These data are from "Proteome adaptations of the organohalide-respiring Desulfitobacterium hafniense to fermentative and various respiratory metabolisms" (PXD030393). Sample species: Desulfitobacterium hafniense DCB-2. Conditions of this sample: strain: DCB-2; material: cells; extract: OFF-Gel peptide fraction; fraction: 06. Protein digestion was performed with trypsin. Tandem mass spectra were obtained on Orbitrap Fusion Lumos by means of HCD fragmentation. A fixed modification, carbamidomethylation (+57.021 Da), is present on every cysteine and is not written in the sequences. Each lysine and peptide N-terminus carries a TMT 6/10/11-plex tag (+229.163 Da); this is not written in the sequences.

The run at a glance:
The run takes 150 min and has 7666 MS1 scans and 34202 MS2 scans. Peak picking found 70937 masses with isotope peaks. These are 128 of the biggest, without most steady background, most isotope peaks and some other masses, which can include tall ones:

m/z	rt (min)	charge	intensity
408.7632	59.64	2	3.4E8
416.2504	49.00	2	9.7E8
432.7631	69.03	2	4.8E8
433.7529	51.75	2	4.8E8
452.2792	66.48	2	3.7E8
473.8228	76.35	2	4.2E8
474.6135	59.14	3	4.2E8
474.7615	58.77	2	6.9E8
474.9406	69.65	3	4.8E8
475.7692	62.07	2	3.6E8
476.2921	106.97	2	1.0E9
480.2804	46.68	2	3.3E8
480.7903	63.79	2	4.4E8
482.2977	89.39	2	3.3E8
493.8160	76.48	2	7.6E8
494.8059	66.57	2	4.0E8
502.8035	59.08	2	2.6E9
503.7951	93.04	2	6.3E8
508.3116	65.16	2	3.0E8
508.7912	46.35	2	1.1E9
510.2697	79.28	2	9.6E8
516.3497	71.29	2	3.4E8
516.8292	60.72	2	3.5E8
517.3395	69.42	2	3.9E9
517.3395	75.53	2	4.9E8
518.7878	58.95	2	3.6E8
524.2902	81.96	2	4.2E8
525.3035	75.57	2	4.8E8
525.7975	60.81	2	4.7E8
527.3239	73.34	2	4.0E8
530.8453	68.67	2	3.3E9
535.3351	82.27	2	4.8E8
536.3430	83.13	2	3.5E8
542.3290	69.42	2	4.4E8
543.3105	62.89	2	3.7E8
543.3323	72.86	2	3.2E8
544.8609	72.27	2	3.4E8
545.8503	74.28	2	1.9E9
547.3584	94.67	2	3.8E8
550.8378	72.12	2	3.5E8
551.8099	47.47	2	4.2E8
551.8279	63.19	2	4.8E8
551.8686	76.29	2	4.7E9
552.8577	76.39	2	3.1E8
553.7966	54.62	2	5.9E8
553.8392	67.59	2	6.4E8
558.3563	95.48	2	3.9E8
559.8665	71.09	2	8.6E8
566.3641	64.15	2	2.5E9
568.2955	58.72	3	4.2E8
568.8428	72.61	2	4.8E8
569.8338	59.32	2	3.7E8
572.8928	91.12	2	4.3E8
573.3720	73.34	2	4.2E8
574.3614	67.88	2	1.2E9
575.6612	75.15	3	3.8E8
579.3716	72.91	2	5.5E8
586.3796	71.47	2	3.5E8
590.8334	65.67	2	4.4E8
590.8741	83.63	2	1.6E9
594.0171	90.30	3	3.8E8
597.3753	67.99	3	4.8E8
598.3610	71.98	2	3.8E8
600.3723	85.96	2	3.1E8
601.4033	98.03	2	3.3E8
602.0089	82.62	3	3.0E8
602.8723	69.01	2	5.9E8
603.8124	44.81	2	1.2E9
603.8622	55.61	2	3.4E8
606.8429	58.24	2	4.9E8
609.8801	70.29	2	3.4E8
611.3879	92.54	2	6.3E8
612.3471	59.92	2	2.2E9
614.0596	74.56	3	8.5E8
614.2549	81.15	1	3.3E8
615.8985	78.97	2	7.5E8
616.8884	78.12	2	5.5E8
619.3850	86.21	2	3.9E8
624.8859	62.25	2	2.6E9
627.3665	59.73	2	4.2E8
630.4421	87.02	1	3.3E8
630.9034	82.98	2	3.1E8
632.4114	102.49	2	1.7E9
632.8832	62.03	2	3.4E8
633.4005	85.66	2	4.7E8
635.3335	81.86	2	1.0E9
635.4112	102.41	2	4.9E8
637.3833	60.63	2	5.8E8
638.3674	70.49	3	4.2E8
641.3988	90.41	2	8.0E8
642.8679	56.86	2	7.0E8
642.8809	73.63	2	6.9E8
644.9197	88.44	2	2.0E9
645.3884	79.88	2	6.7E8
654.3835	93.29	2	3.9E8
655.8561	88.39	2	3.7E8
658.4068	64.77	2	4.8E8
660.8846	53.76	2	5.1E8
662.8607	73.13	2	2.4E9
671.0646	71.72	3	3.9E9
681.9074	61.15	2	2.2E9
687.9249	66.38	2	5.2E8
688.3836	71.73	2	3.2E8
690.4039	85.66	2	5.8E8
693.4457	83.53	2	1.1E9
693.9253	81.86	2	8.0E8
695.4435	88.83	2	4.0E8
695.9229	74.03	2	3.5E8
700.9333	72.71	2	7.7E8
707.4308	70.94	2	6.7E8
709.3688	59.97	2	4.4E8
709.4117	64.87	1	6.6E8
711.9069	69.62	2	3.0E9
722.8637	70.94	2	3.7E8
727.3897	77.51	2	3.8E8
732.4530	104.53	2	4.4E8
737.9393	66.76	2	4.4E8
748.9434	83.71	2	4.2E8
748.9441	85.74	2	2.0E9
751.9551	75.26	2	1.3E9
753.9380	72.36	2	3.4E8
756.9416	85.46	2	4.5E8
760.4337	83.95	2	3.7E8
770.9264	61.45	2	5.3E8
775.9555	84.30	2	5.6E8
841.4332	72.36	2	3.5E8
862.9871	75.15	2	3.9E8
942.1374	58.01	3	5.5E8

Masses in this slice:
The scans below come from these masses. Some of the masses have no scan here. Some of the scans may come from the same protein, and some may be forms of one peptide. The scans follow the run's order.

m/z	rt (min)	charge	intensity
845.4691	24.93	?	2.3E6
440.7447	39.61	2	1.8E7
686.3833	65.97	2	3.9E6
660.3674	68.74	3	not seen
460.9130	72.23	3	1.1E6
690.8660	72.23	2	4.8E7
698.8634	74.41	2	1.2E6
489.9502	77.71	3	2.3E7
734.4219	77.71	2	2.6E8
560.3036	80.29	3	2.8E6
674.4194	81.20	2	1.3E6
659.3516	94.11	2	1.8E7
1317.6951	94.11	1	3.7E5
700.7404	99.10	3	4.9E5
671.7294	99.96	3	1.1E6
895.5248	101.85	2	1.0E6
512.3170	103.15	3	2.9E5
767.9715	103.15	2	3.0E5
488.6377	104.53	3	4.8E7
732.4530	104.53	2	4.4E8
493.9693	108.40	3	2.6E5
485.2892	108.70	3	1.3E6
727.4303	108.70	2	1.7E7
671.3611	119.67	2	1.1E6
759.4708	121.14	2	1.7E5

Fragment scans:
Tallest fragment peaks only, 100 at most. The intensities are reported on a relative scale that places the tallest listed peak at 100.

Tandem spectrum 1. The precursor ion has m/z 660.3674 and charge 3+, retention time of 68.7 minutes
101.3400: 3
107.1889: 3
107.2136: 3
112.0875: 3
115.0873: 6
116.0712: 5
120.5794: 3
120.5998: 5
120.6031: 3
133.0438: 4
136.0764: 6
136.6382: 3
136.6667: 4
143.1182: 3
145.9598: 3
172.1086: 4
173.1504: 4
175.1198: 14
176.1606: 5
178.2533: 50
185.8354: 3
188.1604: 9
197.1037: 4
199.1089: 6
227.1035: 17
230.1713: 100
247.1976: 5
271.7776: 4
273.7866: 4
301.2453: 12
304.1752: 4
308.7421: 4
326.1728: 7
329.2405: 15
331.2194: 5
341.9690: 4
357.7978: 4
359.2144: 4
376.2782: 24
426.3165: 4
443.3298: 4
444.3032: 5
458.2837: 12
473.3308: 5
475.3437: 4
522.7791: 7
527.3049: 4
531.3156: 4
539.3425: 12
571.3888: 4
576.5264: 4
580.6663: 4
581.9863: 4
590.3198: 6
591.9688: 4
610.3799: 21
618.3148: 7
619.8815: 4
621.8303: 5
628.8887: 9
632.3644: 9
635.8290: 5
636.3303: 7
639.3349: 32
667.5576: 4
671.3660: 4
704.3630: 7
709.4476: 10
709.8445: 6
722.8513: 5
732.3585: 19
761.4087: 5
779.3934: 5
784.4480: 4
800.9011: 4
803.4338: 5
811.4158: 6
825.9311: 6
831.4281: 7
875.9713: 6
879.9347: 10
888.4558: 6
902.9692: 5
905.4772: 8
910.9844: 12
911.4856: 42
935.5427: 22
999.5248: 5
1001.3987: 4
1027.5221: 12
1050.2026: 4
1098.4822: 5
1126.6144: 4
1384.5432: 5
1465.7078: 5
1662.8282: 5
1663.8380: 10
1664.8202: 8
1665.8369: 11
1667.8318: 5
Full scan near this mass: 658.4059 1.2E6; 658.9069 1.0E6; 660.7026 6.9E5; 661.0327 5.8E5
Assignment: VECNVGRPQ(deam)VAYK
Estimated confidence: 98%
Other possibilities: none in contention
From: Elongation factor G (fusA, B8G1W3)
Peaks accounted for: 376.2782 = y1, 539.3425 = y2, 610.3799 = y3, 709.4476 = y4, 935.5427 = y6, 761.4087 = y11²⁺, 825.9311 = y12²⁺, 329.2405 = b1, 458.2837 = b2, 618.3148 = b3, 732.3585 = b4, 831.4281 = b5, 888.4558 = b6, 522.7791 = b7²⁺, 635.8290 = b9²⁺, 1027.5221 = b7-NH3, 301.2453 = a1, 590.3198 = a3, 704.3630 = a4, 803.4338 = a5, 326.1728 = internal PQ(deam)V, 112.0875 = Imm-R-NH3, 133.0438 = Imm-C(cam), 136.0764 = Imm-Y, 230.1713 = tag ion, 636.3303 = b9²⁺ isotope

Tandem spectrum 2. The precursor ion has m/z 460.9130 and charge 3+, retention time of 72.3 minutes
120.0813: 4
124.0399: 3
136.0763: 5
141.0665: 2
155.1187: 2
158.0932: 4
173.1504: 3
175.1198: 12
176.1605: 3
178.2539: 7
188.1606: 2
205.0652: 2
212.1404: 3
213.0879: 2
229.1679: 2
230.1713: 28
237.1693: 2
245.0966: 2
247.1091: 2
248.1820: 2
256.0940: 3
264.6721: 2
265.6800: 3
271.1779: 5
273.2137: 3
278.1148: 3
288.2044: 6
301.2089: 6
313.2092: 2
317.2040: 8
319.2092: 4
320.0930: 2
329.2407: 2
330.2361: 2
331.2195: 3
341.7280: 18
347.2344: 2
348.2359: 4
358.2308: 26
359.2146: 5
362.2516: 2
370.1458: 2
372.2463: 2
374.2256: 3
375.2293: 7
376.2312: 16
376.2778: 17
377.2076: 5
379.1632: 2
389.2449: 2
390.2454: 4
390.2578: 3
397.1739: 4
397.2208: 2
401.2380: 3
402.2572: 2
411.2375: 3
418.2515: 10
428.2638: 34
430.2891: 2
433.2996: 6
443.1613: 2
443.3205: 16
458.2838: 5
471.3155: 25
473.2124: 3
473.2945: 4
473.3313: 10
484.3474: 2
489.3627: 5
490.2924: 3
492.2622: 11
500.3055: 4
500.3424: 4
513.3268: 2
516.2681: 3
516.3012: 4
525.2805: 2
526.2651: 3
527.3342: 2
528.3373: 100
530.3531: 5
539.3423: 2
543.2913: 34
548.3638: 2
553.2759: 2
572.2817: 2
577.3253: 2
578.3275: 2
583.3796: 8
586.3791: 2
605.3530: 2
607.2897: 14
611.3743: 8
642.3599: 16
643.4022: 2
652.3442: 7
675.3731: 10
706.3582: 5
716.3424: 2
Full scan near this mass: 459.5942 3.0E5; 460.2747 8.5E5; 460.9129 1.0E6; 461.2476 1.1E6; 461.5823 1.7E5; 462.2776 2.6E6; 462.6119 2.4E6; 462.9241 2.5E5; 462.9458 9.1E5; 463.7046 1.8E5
Assignment: AGLGM(ox)VDGM(ox)LR
Estimated confidence: 99%
Other possibilities: none in contention
From: Uracil phosphoribosyltransferase (upp, B8FZ68)
Peaks accounted for: 175.1198 = y1, 288.2044 = y2, 492.2622 = y4, 607.2897 = y5, 706.3582 = y6, 301.2089 = b1, 358.2308 = b2, 471.3155 = b3, 528.3373 = b4, 675.3731 = b5, 158.0932 = y1-NH3, 271.1779 = y2-NH3, 428.2638 = y4-CH4SO, 543.2913 = y5-CH4SO, 642.3599 = y6-CH4SO, 611.3743 = b5-CH4SO, 273.2137 = a1, 330.2361 = a2, 443.3205 = a3, 500.3424 = a4, 320.0930 = internal DGM(ox), 230.1713 = tag ion

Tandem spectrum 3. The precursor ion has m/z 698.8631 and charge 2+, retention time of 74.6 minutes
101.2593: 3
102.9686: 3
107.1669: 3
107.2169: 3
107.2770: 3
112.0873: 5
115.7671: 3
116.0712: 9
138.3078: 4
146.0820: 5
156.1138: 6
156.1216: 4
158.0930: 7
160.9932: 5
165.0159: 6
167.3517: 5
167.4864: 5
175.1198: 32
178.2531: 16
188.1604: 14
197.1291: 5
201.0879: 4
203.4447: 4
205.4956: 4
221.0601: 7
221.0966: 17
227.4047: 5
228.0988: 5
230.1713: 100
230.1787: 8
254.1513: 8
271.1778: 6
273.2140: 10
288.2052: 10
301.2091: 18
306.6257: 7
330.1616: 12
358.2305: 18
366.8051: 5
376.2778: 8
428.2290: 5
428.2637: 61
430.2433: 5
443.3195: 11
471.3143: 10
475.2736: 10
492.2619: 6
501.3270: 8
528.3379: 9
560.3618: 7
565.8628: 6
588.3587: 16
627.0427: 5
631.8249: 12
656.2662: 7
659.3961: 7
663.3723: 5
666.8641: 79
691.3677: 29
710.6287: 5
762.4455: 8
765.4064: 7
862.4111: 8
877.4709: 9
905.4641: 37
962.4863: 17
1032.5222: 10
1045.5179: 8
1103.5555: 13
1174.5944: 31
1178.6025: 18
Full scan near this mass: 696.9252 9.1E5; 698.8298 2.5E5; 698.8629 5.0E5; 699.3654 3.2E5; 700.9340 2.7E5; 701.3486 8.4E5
Against scan 2, this peptide measures about 15.99 Da heavier. Shared peaks include scan 2's b1, b2, b3, b4, y1, y2 and y4. Moved by the same mass: scan 2's b5 to 691.3677.
Assignment: AGLGM(diox)VDGM(ox)LR
Estimated confidence: 90%
Other possibilities: none in contention
From: Uracil phosphoribosyltransferase (upp, B8FZ68)
Peaks accounted for: 175.1198 = y1, 288.2052 = y2, 492.2619 = y4, 301.2091 = b1, 358.2305 = b2, 471.3143 = b3, 528.3379 = b4, 691.3677 = b5, 905.4641 = b7, 962.4863 = b8, 158.0930 = y1-NH3, 271.1778 = y2-NH3, 428.2637 = y4-CH4SO, 862.4111 = y8-CH4SO, 1032.5222 = y10-CH4SO, 1045.5179 = b9-CH4SO, 273.2140 = a1, 443.3195 = a3, 663.3723 = a5, 877.4709 = a7, 666.8641 = p-CH4SO²⁺, 112.0873 = Imm-R-NH3, 230.1713 = tag ion

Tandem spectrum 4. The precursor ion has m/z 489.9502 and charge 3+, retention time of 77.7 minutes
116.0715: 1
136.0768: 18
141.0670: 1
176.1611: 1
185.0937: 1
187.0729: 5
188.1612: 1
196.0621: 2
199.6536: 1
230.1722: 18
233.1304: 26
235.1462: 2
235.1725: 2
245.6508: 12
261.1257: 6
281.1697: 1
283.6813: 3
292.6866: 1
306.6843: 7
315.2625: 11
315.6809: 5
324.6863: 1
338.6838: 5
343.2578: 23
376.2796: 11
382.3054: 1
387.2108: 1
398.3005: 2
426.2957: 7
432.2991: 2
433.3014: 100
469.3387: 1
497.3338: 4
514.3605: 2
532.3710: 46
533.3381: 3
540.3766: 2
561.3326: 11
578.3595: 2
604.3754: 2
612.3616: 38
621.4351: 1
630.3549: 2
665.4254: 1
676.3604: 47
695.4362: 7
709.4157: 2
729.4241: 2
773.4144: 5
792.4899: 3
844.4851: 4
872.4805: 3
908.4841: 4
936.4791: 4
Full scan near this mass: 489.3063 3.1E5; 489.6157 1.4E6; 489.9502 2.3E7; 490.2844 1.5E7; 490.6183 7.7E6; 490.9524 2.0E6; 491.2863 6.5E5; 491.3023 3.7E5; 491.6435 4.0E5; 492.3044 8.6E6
Assignment: IM(ox)ADPYVGK
Estimated confidence: 99%
Other possibilities: none in contention
From: Elongation factor G (fusA, B8G1W3)
Peaks accounted for: 376.2796 = y1, 433.3014 = y2, 532.3710 = y3, 695.4362 = y4, 792.4899 = y5, 343.2578 = b1, 561.3326 = b3, 676.3604 = b4, 773.4144 = b5, 936.4791 = b6, 514.3605 = y3-H2O, 426.2957 = b2-CH4SO, 497.3338 = b3-CH4SO, 612.3616 = b4-CH4SO, 709.4157 = b5-CH4SO, 872.4805 = b6-CH4SO, 315.2625 = a1, 533.3381 = a3, 908.4841 = a6, 187.0729 = internal AD, 233.1304 = internal PY-CO, 261.1257 = internal PY, 136.0768 = Imm-Y, 230.1722 = tag ion

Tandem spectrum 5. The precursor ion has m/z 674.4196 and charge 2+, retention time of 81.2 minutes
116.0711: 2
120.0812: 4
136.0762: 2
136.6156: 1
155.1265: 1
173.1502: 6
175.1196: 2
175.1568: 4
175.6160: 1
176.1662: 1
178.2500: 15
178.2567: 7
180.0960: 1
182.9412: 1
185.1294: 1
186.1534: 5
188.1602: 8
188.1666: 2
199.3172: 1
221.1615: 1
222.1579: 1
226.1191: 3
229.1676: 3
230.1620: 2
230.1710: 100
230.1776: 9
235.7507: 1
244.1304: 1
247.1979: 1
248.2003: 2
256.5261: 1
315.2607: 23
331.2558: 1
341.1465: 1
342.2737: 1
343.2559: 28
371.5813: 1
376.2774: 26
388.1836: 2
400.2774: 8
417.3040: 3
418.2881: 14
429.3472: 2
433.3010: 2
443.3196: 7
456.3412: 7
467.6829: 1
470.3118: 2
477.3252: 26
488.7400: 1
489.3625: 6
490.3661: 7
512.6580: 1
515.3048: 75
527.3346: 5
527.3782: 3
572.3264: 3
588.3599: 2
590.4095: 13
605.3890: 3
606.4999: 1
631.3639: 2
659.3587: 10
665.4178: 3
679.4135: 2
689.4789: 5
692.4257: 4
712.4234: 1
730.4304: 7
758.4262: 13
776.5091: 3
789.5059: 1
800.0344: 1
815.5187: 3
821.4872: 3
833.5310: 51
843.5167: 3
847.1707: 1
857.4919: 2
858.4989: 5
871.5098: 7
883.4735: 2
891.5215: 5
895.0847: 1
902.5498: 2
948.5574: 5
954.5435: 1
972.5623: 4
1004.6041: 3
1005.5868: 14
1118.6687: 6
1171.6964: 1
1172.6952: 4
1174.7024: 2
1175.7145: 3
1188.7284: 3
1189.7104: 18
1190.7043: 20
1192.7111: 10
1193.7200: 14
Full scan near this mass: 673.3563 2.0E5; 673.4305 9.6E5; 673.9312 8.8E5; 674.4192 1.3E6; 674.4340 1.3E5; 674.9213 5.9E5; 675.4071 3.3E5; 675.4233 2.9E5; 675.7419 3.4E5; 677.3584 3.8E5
Assignment: GIDVGSLTK
Estimated confidence: 75%
Other possibilities: IGDVGSLTK - 15%
From: VanW family protein (Dhaf_4437, B8FVP0), if the peptide is right
Fragments explained for the leading candidate: 376.2774 = y1, 477.3252 = y2, 590.4095 = y3, 833.5310 = y6, 948.5574 = y7, 400.2774 = b2, 515.3048 = b3, 758.4262 = b6, 871.5098 = b7, 972.5623 = b8, 815.5187 = y6-H2O, 954.5435 = b8-H2O, 730.4304 = a6, 843.5167 = a7, 665.4178 = p-H2O²⁺, 226.1191 = internal VGS-H2O, 244.1304 = internal VGS, 230.1710 = tag ion

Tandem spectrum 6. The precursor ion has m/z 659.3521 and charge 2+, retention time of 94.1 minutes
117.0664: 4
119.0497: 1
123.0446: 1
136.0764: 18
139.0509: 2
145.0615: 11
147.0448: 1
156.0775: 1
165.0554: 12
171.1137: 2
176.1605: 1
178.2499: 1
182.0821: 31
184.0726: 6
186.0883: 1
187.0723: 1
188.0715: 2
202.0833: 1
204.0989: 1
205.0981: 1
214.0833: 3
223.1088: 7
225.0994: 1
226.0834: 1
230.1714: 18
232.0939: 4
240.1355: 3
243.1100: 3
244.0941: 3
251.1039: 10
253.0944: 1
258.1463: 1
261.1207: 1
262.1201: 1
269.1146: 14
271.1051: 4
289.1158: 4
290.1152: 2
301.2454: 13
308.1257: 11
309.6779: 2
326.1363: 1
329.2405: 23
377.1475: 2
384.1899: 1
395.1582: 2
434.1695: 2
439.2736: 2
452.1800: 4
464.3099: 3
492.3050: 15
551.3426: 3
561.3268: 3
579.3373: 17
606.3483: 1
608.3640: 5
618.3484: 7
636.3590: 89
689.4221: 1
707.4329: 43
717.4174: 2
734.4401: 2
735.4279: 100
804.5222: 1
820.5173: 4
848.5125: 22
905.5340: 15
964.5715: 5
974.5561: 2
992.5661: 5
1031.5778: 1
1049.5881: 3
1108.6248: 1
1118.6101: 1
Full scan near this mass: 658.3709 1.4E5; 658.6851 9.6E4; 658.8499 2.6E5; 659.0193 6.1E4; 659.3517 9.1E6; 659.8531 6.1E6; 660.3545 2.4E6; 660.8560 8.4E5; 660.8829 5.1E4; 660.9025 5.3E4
Assignment: VYSGVLGSGSY
Estimated confidence: 99%
Other possibilities: none in contention
From: Elongation factor G (fusA, B8G1W3)
Peaks accounted for: 182.0821 = y1, 269.1146 = y2, 326.1363 = y3, 329.2405 = b1, 492.3050 = b2, 579.3373 = b3, 636.3590 = b4, 735.4279 = b5, 848.5125 = b6, 905.5340 = b7, 992.5661 = b8, 1049.5881 = b9, 251.1039 = y2-H2O, 308.1257 = y3-H2O, 395.1582 = y4-H2O, 452.1800 = y5-H2O, 561.3268 = b3-H2O, 618.3484 = b4-H2O, 717.4174 = b5-H2O, 974.5561 = b8-H2O, 1031.5778 = b9-H2O, 1118.6101 = b10-H2O, 301.2454 = a1, 464.3099 = a2, 551.3426 = a3, 608.3640 = a4, 707.4329 = a5, 820.5173 = a6, 964.5715 = a8, 117.0664 = internal SG-CO, 145.0615 = internal SG, 171.1137 = internal LG, 184.0726 = internal GSG-H2O, 202.0833 = internal GSG, 214.0833 = internal SGS-H2O, 232.0939 = internal SGS, 240.1355 = internal LGS-H2O, 258.1463 = internal LGS, 289.1158 = internal GSGS, 136.0764 = Imm-Y, 230.1714 = tag ion

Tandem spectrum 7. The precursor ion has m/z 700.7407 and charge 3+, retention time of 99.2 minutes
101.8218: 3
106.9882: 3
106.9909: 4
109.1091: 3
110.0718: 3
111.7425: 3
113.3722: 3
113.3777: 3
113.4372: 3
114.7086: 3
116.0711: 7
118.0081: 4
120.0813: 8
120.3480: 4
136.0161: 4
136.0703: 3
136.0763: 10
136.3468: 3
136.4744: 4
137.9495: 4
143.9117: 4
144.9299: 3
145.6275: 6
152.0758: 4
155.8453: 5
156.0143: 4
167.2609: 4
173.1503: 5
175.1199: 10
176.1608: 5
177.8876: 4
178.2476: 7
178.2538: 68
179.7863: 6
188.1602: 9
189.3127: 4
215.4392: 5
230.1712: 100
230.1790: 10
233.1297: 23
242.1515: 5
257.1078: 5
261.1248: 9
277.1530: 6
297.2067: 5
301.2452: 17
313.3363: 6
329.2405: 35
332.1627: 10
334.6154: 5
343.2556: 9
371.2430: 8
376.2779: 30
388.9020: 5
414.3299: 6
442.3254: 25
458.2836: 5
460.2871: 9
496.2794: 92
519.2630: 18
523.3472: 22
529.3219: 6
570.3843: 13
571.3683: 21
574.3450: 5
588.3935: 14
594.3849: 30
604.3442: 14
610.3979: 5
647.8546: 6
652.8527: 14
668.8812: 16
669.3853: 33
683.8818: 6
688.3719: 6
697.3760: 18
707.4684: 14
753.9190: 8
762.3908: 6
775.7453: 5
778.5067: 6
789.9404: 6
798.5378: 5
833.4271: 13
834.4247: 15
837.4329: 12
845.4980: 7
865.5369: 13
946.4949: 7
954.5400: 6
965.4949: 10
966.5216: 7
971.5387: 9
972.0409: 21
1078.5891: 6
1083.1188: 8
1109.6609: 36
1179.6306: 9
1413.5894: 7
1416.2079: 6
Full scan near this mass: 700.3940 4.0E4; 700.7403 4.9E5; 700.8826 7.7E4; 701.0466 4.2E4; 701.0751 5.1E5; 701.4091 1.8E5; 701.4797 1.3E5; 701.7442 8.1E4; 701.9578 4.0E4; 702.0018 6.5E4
Assignment: SSDKDPFSALAFK
Estimated confidence: 99%
Other possibilities: none in contention
From: Elongation factor G (fusA, B8G1W3)
Peaks accounted for: 376.2779 = y1, 523.3472 = y2, 594.3849 = y3, 707.4684 = y4, 778.5067 = y5, 865.5369 = y6, 1109.6609 = y8, 519.2630 = b3, 496.2794 = b5²⁺, 697.3760 = b9²⁺, 753.9190 = b10²⁺, 652.8527 = b8-H2O²⁺, 688.3719 = b9-H2O²⁺, 332.1627 = internal PFS, 120.0813 = Imm-F, 230.1712 = tag ion

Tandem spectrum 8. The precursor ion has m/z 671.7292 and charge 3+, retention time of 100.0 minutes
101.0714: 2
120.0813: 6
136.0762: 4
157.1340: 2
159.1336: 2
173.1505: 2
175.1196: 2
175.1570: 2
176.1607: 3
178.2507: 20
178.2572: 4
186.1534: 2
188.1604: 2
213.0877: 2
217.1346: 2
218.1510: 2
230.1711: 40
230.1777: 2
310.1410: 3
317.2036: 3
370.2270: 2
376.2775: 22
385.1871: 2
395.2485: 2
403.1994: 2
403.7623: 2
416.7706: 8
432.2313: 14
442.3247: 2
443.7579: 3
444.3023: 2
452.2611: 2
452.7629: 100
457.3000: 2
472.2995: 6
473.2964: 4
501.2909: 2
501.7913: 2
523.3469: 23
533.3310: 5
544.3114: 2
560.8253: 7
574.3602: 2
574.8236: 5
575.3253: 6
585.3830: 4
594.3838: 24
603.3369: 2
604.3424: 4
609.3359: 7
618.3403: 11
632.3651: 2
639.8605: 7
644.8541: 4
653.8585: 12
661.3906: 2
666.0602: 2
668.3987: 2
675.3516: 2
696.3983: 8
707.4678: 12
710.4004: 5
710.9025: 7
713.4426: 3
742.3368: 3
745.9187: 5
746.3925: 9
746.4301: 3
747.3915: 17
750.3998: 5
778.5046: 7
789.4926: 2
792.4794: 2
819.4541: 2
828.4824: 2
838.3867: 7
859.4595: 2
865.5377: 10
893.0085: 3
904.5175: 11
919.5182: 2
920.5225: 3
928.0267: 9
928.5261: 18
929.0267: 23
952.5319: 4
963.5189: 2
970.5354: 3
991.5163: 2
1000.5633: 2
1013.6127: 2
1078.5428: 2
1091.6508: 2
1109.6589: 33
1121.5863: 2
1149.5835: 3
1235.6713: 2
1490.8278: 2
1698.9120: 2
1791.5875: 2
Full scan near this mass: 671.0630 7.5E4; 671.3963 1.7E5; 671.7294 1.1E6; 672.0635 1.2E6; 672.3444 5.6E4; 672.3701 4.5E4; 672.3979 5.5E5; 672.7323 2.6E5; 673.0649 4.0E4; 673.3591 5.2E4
Against scan 7, this peptide measures about 87.03 Da lighter. The peaks in common include scan 7's y1, y2, y3, y4, y5, y6 and y8. Moved by the same mass, divided by the ion's charge: scan 7's b3 to 432.2313 (b2 here), b5²⁺ to 452.7629 (b4²⁺ here), b9²⁺ to 653.8585 (b8²⁺ here), b10²⁺ to 710.4004 (b9²⁺ here).
Assignment: SDKDPFSALAFK
Estimated confidence: 99%
Other possibilities: none in contention
From: Elongation factor G (fusA, B8G1W3)
Peaks accounted for: 376.2775 = y1, 523.3469 = y2, 594.3838 = y3, 707.4678 = y4, 778.5046 = y5, 865.5377 = y6, 1109.6589 = y8, 317.2036 = b1, 432.2313 = b2, 789.4926 = b3, 395.2485 = b3²⁺, 904.5175 = b4, 452.7629 = b4²⁺, 501.2909 = b5²⁺, 574.8236 = b6²⁺, 1235.6713 = b7, 618.3403 = b7²⁺, 653.8585 = b8²⁺, 710.4004 = b9²⁺, 1490.8278 = b10, 745.9187 = b10²⁺, 819.4541 = b11²⁺, 1091.6508 = y8-H2O, 443.7579 = b4-H2O²⁺, 609.3359 = b7-H2O²⁺, 644.8541 = b8-H2O²⁺, 213.0877 = internal DP, 403.1994 = internal PFSA, 473.2964 = internal DK, 120.0813 = Imm-F, 230.1711 = tag ion, 501.7913 = b5²⁺ isotope, 575.3253 = b6²⁺ isotope, 710.9025 = b9²⁺ isotope

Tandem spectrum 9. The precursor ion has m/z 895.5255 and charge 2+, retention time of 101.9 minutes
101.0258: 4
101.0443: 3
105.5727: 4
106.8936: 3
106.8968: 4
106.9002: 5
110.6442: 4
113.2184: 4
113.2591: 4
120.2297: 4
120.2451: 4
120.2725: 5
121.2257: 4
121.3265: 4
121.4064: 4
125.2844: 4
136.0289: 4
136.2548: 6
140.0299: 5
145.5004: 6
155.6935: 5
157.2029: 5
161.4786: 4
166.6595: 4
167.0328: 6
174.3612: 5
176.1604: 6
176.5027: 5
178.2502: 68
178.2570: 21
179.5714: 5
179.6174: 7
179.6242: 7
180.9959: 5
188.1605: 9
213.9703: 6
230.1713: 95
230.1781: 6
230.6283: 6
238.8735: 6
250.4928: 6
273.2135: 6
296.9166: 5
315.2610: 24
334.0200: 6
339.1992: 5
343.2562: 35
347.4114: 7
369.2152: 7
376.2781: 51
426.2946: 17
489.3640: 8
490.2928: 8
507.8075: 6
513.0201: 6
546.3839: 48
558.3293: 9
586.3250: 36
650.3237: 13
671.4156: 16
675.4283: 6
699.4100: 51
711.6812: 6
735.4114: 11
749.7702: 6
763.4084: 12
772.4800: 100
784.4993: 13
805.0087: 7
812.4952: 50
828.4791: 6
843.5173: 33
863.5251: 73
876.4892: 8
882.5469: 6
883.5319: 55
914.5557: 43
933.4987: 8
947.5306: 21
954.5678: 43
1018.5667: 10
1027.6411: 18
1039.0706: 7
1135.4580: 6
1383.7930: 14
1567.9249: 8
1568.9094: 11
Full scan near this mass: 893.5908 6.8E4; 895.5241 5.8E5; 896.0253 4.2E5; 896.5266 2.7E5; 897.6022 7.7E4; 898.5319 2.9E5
Assignment: LM(ox)CLIAAPEGIK
Estimated confidence: 99%
Other possibilities: none in contention
From: Uracil phosphoribosyltransferase (upp, B8FZ68)
Peaks accounted for: 376.2781 = y1, 489.3640 = y2, 546.3839 = y3, 675.4283 = y4, 772.4800 = y5, 843.5173 = y6, 914.5557 = y7, 1027.6411 = y8, 343.2562 = b1, 490.2928 = b2, 650.3237 = b3, 763.4084 = b4, 876.4892 = b5, 947.5306 = b6, 1018.5667 = b7, 1383.7930 = y11-CH4SO, 426.2946 = b2-CH4SO, 586.3250 = b3-CH4SO, 699.4100 = b4-CH4SO, 812.4952 = b5-CH4SO, 883.5319 = b6-CH4SO, 954.5678 = b7-CH4SO, 315.2610 = a1, 735.4114 = a4, 863.5251 = p-CH4SO²⁺, 230.1713 = tag ion

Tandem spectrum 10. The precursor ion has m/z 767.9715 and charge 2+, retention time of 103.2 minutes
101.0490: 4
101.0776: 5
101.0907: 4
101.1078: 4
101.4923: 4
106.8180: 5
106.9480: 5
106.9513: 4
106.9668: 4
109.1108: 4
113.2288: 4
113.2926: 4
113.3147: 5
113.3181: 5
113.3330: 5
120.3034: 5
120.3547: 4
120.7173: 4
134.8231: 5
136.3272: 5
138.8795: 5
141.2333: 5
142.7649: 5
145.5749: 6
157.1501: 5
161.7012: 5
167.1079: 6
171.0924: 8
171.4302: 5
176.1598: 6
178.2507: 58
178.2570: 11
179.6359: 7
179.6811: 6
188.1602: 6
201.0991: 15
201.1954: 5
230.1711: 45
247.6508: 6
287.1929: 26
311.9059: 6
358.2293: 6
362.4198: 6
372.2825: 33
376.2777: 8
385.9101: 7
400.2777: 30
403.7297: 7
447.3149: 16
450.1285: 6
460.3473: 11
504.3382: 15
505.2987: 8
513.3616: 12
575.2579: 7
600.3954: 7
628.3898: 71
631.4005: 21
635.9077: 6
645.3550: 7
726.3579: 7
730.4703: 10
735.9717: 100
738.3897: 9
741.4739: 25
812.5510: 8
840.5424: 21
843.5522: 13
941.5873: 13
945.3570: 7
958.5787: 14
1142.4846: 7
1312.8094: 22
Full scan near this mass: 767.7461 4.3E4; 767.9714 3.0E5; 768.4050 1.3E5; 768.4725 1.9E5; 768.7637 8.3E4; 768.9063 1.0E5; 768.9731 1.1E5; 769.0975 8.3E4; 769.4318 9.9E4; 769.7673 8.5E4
Assignment: GIIDLVTM(ox)KA
Estimated confidence: 99%
Other possibilities: none in contention
From: Elongation factor G (fusA, B8G1W3)
Peaks accounted for: 447.3149 = y2, 287.1929 = b1, 400.2777 = b2, 513.3616 = b3, 628.3898 = b4, 741.4739 = b5, 840.5424 = b6, 941.5873 = b7, 631.4005 = y4-CH4SO, 730.4703 = y5-CH4SO, 843.5522 = y6-CH4SO, 958.5787 = y7-CH4SO, 372.2825 = a2, 600.3954 = a4, 812.5510 = a6, 735.9717 = p-CH4SO²⁺, 230.1711 = tag ion

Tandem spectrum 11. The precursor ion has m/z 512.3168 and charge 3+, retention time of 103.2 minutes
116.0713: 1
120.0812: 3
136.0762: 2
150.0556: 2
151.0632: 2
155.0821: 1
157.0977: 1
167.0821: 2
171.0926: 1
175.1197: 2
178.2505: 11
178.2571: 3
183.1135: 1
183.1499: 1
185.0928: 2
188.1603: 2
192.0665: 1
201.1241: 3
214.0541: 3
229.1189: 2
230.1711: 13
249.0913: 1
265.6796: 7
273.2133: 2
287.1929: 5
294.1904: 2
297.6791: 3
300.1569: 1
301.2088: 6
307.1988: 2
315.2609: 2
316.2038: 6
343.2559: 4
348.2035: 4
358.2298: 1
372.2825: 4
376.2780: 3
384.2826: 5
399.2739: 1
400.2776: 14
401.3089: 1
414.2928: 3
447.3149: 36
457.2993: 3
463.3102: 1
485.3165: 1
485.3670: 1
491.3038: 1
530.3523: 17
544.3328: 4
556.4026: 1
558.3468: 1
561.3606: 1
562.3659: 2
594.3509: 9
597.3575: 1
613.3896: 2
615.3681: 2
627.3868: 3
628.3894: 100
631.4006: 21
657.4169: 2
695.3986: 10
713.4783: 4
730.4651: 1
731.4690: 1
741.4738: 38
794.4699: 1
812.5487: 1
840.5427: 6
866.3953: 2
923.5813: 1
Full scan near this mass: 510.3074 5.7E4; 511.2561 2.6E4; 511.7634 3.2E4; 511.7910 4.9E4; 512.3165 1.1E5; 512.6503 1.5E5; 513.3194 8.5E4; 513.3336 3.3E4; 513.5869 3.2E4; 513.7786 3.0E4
Same neutral mass as scan 10, in a different charge state and at about the same time. Recurring here: that scan's b1, b2, b4, b5, b6 and y2.
Assignment: GIIDLVTM(ox)KA
Estimated confidence: 99%
Other possibilities: none in contention
From: Elongation factor G (fusA, B8G1W3)
Peaks accounted for: 447.3149 = y2, 594.3509 = y3, 297.6791 = y3²⁺, 695.3986 = y4, 348.2035 = y4²⁺, 794.4699 = y5, 287.1929 = b1, 400.2776 = b2, 628.3894 = b4, 741.4738 = b5, 840.5427 = b6, 530.3523 = y3-CH4SO, 265.6796 = y3-CH4SO²⁺, 631.4006 = y4-CH4SO, 316.2038 = y4-CH4SO²⁺, 730.4651 = y5-CH4SO, 923.5813 = b7-H2O, 372.2825 = a2, 485.3670 = a3, 713.4783 = a5, 812.5487 = a6, 183.1135 = internal VT-H2O, 201.1241 = internal VT, 229.1189 = internal ID, 249.0913 = internal TM(ox), 230.1711 = tag ion

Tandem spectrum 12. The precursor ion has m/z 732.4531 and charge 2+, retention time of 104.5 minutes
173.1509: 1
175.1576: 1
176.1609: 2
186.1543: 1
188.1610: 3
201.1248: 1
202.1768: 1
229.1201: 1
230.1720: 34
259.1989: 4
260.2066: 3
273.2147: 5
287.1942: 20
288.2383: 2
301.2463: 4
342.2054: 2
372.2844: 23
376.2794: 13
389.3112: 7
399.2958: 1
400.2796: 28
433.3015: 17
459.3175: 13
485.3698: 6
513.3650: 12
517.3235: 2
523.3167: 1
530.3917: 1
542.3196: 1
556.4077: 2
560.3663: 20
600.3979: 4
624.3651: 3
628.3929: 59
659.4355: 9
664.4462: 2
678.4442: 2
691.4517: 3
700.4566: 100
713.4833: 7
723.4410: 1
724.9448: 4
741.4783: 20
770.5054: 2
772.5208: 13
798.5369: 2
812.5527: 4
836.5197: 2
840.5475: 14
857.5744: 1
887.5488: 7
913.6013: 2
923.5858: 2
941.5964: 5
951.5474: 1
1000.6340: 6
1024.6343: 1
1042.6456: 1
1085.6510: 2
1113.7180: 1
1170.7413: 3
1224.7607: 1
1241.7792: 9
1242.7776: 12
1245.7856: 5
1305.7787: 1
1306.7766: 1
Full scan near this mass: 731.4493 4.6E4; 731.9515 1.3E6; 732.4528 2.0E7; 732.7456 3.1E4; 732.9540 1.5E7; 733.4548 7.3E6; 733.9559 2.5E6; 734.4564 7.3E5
Relative to scan 10, this peptide measures about 71.04 Da lighter. Recurring here: scan 10's b1, b2, b3, b4, b5, b6 and b7. Moved by the same mass: that scan's y2 to 376.2794 (y1 here).
Assignment: GIIDLVTM(ox)K
Estimated confidence: 99%
Other possibilities: none in contention
From: Elongation factor G (fusA, B8G1W3)
Peaks accounted for: 376.2794 = y1, 523.3167 = y2, 624.3651 = y3, 723.4410 = y4, 836.5197 = y5, 951.5474 = y6, 287.1942 = b1, 400.2796 = b2, 513.3650 = b3, 628.3929 = b4, 741.4783 = b5, 840.5475 = b6, 941.5964 = b7, 459.3175 = y2-CH4SO, 560.3663 = y3-CH4SO, 659.4355 = y4-CH4SO, 772.5208 = y5-CH4SO, 887.5488 = y6-CH4SO, 1000.6340 = y7-CH4SO, 1113.7180 = y8-CH4SO, 923.5858 = b7-H2O, 1024.6343 = b8-CH4SO, 259.1989 = a1, 372.2844 = a2, 485.3698 = a3, 600.3979 = a4, 713.4833 = a5, 812.5527 = a6, 913.6013 = a7, 700.4566 = p-CH4SO²⁺, 342.2054 = internal IID, 230.1720 = tag ion

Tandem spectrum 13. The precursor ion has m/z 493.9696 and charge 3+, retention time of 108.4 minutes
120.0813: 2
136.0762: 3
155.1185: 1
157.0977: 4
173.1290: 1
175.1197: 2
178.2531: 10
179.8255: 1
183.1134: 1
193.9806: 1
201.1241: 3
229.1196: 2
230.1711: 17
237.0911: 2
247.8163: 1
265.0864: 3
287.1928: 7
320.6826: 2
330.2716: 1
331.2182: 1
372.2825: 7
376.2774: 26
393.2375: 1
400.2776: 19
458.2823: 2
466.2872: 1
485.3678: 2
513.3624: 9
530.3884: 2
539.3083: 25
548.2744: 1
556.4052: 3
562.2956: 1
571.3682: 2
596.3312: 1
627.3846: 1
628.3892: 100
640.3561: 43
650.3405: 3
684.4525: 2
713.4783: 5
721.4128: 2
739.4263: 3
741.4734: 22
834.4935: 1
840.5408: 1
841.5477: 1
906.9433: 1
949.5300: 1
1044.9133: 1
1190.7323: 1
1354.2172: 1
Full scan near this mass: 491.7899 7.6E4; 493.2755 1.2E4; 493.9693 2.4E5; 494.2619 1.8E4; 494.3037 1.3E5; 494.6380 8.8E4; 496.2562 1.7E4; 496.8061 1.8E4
Compared with scan 12, the neutral mass is about 16.00 Da heavier. Recurring here: that scan's b1, b2, b3, b4, b5, b6 and y1. Moved by the same mass: scan 12's y2 to 539.3083, y3 to 640.3561, y4 to 739.4263.
Assignment: GIIDLVTM(diox)K
Estimated confidence: 90%
Other possibilities: none in contention
From: Elongation factor G (fusA, B8G1W3)
Peaks accounted for: 376.2774 = y1, 539.3083 = y2, 640.3561 = y3, 320.6826 = y3²⁺, 739.4263 = y4, 287.1928 = b1, 400.2776 = b2, 513.3624 = b3, 628.3892 = b4, 741.4734 = b5, 840.5408 = b6, 721.4128 = y4-H2O, 834.4935 = y5-H2O, 949.5300 = y6-H2O, 372.2825 = a2, 485.3678 = a3, 713.4783 = a5, 173.1290 = internal VT-CO, 183.1134 = internal VT-H2O, 201.1241 = internal VT, 229.1196 = internal ID, 237.0911 = internal TM(diox)-CO, 265.0864 = internal TM(diox), 230.1711 = tag ion, 841.5477 = b6 isotope

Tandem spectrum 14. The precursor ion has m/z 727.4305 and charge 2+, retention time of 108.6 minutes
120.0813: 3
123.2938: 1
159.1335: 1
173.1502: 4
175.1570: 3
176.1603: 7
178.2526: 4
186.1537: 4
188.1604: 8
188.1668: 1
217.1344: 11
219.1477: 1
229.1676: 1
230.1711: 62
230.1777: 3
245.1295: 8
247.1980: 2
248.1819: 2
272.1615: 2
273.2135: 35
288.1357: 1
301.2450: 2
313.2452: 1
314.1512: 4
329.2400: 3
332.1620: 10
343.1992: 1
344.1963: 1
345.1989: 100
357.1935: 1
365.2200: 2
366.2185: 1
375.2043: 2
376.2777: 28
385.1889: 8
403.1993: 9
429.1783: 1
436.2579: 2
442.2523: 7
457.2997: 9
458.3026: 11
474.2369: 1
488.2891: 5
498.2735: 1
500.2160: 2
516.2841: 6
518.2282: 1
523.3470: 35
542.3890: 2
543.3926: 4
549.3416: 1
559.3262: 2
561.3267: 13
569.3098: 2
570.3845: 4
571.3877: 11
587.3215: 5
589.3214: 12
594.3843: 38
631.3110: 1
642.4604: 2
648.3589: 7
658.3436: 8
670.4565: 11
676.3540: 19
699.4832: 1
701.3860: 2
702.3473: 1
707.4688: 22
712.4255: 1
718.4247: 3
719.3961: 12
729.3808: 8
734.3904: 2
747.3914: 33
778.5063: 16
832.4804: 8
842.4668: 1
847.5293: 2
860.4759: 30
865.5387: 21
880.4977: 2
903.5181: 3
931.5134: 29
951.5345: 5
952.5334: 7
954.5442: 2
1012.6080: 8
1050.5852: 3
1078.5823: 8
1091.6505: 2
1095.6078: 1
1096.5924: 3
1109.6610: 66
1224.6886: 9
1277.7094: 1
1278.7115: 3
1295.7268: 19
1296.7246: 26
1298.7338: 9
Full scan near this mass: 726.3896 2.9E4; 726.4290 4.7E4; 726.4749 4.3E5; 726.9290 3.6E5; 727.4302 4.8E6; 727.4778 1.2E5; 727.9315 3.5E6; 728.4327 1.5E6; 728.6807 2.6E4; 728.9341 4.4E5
Against scan 8, this peptide measures about 559.32 Da lighter. Recurring here: scan 8's y1, y2, y3, y4, y5, y6 and y8. Moved by the same mass: that scan's b4 to 345.1989 (b1 here), b7 to 676.3540 (b4 here), b10 to 931.5134 (b7 here).
Assignment: DPFSALAFK
Estimated confidence: 99%
Other possibilities: none in contention
From: Elongation factor G (fusA, B8G1W3)
Peaks accounted for: 376.2777 = y1, 523.3470 = y2, 594.3843 = y3, 707.4688 = y4, 778.5063 = y5, 865.5387 = y6, 1012.6080 = y7, 1109.6610 = y8, 345.1989 = b1, 442.2523 = b2, 589.3214 = b3, 676.3540 = b4, 747.3914 = b5, 860.4759 = b6, 931.5134 = b7, 1078.5823 = b8, 847.5293 = y6-H2O, 1091.6505 = y8-H2O, 658.3436 = b4-H2O, 729.3808 = b5-H2O, 842.4668 = b6-H2O, 561.3267 = a3, 648.3589 = a4, 719.3961 = a5, 832.4804 = a6, 903.5181 = a7, 1050.5852 = a8, 718.4247 = p-H2O²⁺, 217.1344 = internal PF-CO, 245.1295 = internal PF, 272.1615 = internal SAL, 314.1512 = internal PFS-H2O, 332.1620 = internal PFS, 343.1992 = internal SALA, 403.1993 = internal PFSA, 516.2841 = internal PFSAL, 587.3215 = internal PFSALA, 120.0813 = Imm-F, 230.1711 = tag ion

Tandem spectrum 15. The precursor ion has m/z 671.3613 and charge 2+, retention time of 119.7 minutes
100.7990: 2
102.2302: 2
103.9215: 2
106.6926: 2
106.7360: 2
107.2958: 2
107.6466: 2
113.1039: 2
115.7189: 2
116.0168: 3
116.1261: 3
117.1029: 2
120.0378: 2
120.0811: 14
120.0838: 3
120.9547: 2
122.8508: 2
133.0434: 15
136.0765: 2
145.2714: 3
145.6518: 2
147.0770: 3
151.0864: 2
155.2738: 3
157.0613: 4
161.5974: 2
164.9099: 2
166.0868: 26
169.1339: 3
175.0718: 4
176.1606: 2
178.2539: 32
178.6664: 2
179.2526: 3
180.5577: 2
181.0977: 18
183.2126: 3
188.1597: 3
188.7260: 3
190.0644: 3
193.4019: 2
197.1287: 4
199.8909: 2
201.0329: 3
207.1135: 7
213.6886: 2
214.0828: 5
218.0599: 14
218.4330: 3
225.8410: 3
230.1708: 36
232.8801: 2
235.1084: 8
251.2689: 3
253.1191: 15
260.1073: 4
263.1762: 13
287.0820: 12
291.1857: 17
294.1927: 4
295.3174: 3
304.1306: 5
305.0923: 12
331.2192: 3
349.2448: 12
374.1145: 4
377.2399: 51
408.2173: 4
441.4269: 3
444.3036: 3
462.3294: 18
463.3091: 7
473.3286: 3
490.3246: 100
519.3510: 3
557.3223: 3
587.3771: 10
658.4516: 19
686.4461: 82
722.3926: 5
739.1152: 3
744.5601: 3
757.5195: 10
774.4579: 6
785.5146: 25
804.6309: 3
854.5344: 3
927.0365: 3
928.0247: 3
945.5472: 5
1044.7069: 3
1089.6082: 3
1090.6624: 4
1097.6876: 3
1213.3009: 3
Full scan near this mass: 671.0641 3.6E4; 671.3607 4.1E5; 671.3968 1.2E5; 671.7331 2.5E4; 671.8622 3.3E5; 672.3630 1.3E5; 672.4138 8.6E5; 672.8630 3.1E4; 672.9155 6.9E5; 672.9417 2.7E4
Assignment: FIPVVCGSSF
Estimated confidence: 99%
Other possibilities: none in contention
From: Elongation factor G (fusA, B8G1W3)
Peaks accounted for: 166.0868 = y1, 253.1191 = y2, 377.2399 = b1, 490.3246 = b2, 587.3771 = b3, 686.4461 = b4, 785.5146 = b5, 945.5472 = b6, 1089.6082 = b8, 235.1084 = y2-H2O, 349.2448 = a1, 462.3294 = a2, 658.4516 = a4, 757.5195 = a5, 147.0770 = internal SS-CO, 157.0613 = internal SS-H2O, 169.1339 = internal PV-CO, 175.0718 = internal SS, 190.0644 = internal CG-CO, 197.1287 = internal PV, 218.0599 = internal CG, 260.1073 = internal VC, 287.0820 = internal CGS-H2O, 305.0923 = internal CGS, 120.0811 = Imm-F, 133.0434 = Imm-C(cam), 230.1708 = tag ion

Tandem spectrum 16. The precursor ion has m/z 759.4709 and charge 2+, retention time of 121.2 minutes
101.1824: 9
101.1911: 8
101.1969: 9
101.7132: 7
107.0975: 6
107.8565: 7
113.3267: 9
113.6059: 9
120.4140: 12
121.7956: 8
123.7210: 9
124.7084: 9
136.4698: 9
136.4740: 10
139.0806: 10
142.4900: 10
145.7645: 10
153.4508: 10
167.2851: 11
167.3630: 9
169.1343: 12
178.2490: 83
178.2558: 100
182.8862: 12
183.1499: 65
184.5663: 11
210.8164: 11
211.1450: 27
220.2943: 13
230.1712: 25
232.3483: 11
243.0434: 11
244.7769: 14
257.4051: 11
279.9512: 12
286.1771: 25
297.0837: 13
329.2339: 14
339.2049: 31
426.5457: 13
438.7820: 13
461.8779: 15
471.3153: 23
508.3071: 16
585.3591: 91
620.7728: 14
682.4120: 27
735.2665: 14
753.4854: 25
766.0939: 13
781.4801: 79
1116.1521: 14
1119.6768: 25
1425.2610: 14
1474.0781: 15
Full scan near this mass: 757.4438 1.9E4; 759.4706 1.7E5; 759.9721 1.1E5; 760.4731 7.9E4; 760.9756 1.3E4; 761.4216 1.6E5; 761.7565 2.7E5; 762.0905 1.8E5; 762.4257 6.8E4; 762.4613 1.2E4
Assignment: LGANPVPIQIPIG
Estimated confidence: 99%
Other possibilities: none in contention
From: Elongation factor G (fusA, B8G1W3)
Peaks accounted for: 286.1771 = y3, 471.3153 = b3, 585.3591 = b4, 682.4120 = b5, 781.4801 = b6, 1119.6768 = b9, 753.4854 = a6, 339.2049 = internal PIQ, 230.1712 = tag ion

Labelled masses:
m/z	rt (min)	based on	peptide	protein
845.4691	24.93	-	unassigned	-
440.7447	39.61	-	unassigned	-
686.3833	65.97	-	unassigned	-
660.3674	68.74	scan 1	VECNVGRPQ(deam)VAYK	fusA
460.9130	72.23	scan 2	AGLGM(ox)VDGM(ox)LR	upp
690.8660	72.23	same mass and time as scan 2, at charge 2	AGLGM(ox)VDGM(ox)LR	upp
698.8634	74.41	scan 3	AGLGM(diox)VDGM(ox)LR	upp
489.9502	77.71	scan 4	IM(ox)ADPYVGK	fusA
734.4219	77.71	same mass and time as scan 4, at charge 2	IM(ox)ADPYVGK	fusA
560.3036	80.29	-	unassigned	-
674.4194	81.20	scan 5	GIDVGSLTK (uncertain)	VanW family protein (B8FVP0), if the peptide is right
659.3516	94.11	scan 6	VYSGVLGSGSY	fusA
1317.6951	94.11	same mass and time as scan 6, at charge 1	VYSGVLGSGSY	fusA
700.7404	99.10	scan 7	SSDKDPFSALAFK	fusA
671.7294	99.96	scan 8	SDKDPFSALAFK	fusA
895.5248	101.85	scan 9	LM(ox)CLIAAPEGIK	upp
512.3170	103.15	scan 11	GIIDLVTM(ox)KA	fusA
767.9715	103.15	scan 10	GIIDLVTM(ox)KA	fusA
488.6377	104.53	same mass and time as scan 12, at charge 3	GIIDLVTM(ox)K	fusA
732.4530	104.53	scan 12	GIIDLVTM(ox)K	fusA
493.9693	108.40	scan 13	GIIDLVTM(diox)K	fusA
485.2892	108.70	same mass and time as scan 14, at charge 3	DPFSALAFK	fusA
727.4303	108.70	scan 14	DPFSALAFK	fusA
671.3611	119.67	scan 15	FIPVVCGSSF	fusA
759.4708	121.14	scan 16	LGANPVPIQIPIG	fusA

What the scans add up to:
- Scans 1, 4, 6, 7, 8, 10, 11, 12, 13, 14, 15 and 16: 10 peptides of Elongation factor G (fusA, B8G1W3). These scans cover residues 155-167, 174-183, 253-262, 302-323, 329-339 and 470-482 of its 692 residues.
- Scans 2, 3 and 9: 2 peptides of Uracil phosphoribosyltransferase (upp, B8FZ68). These scans cover residues 80-90 and 157-168 of its 209 residues.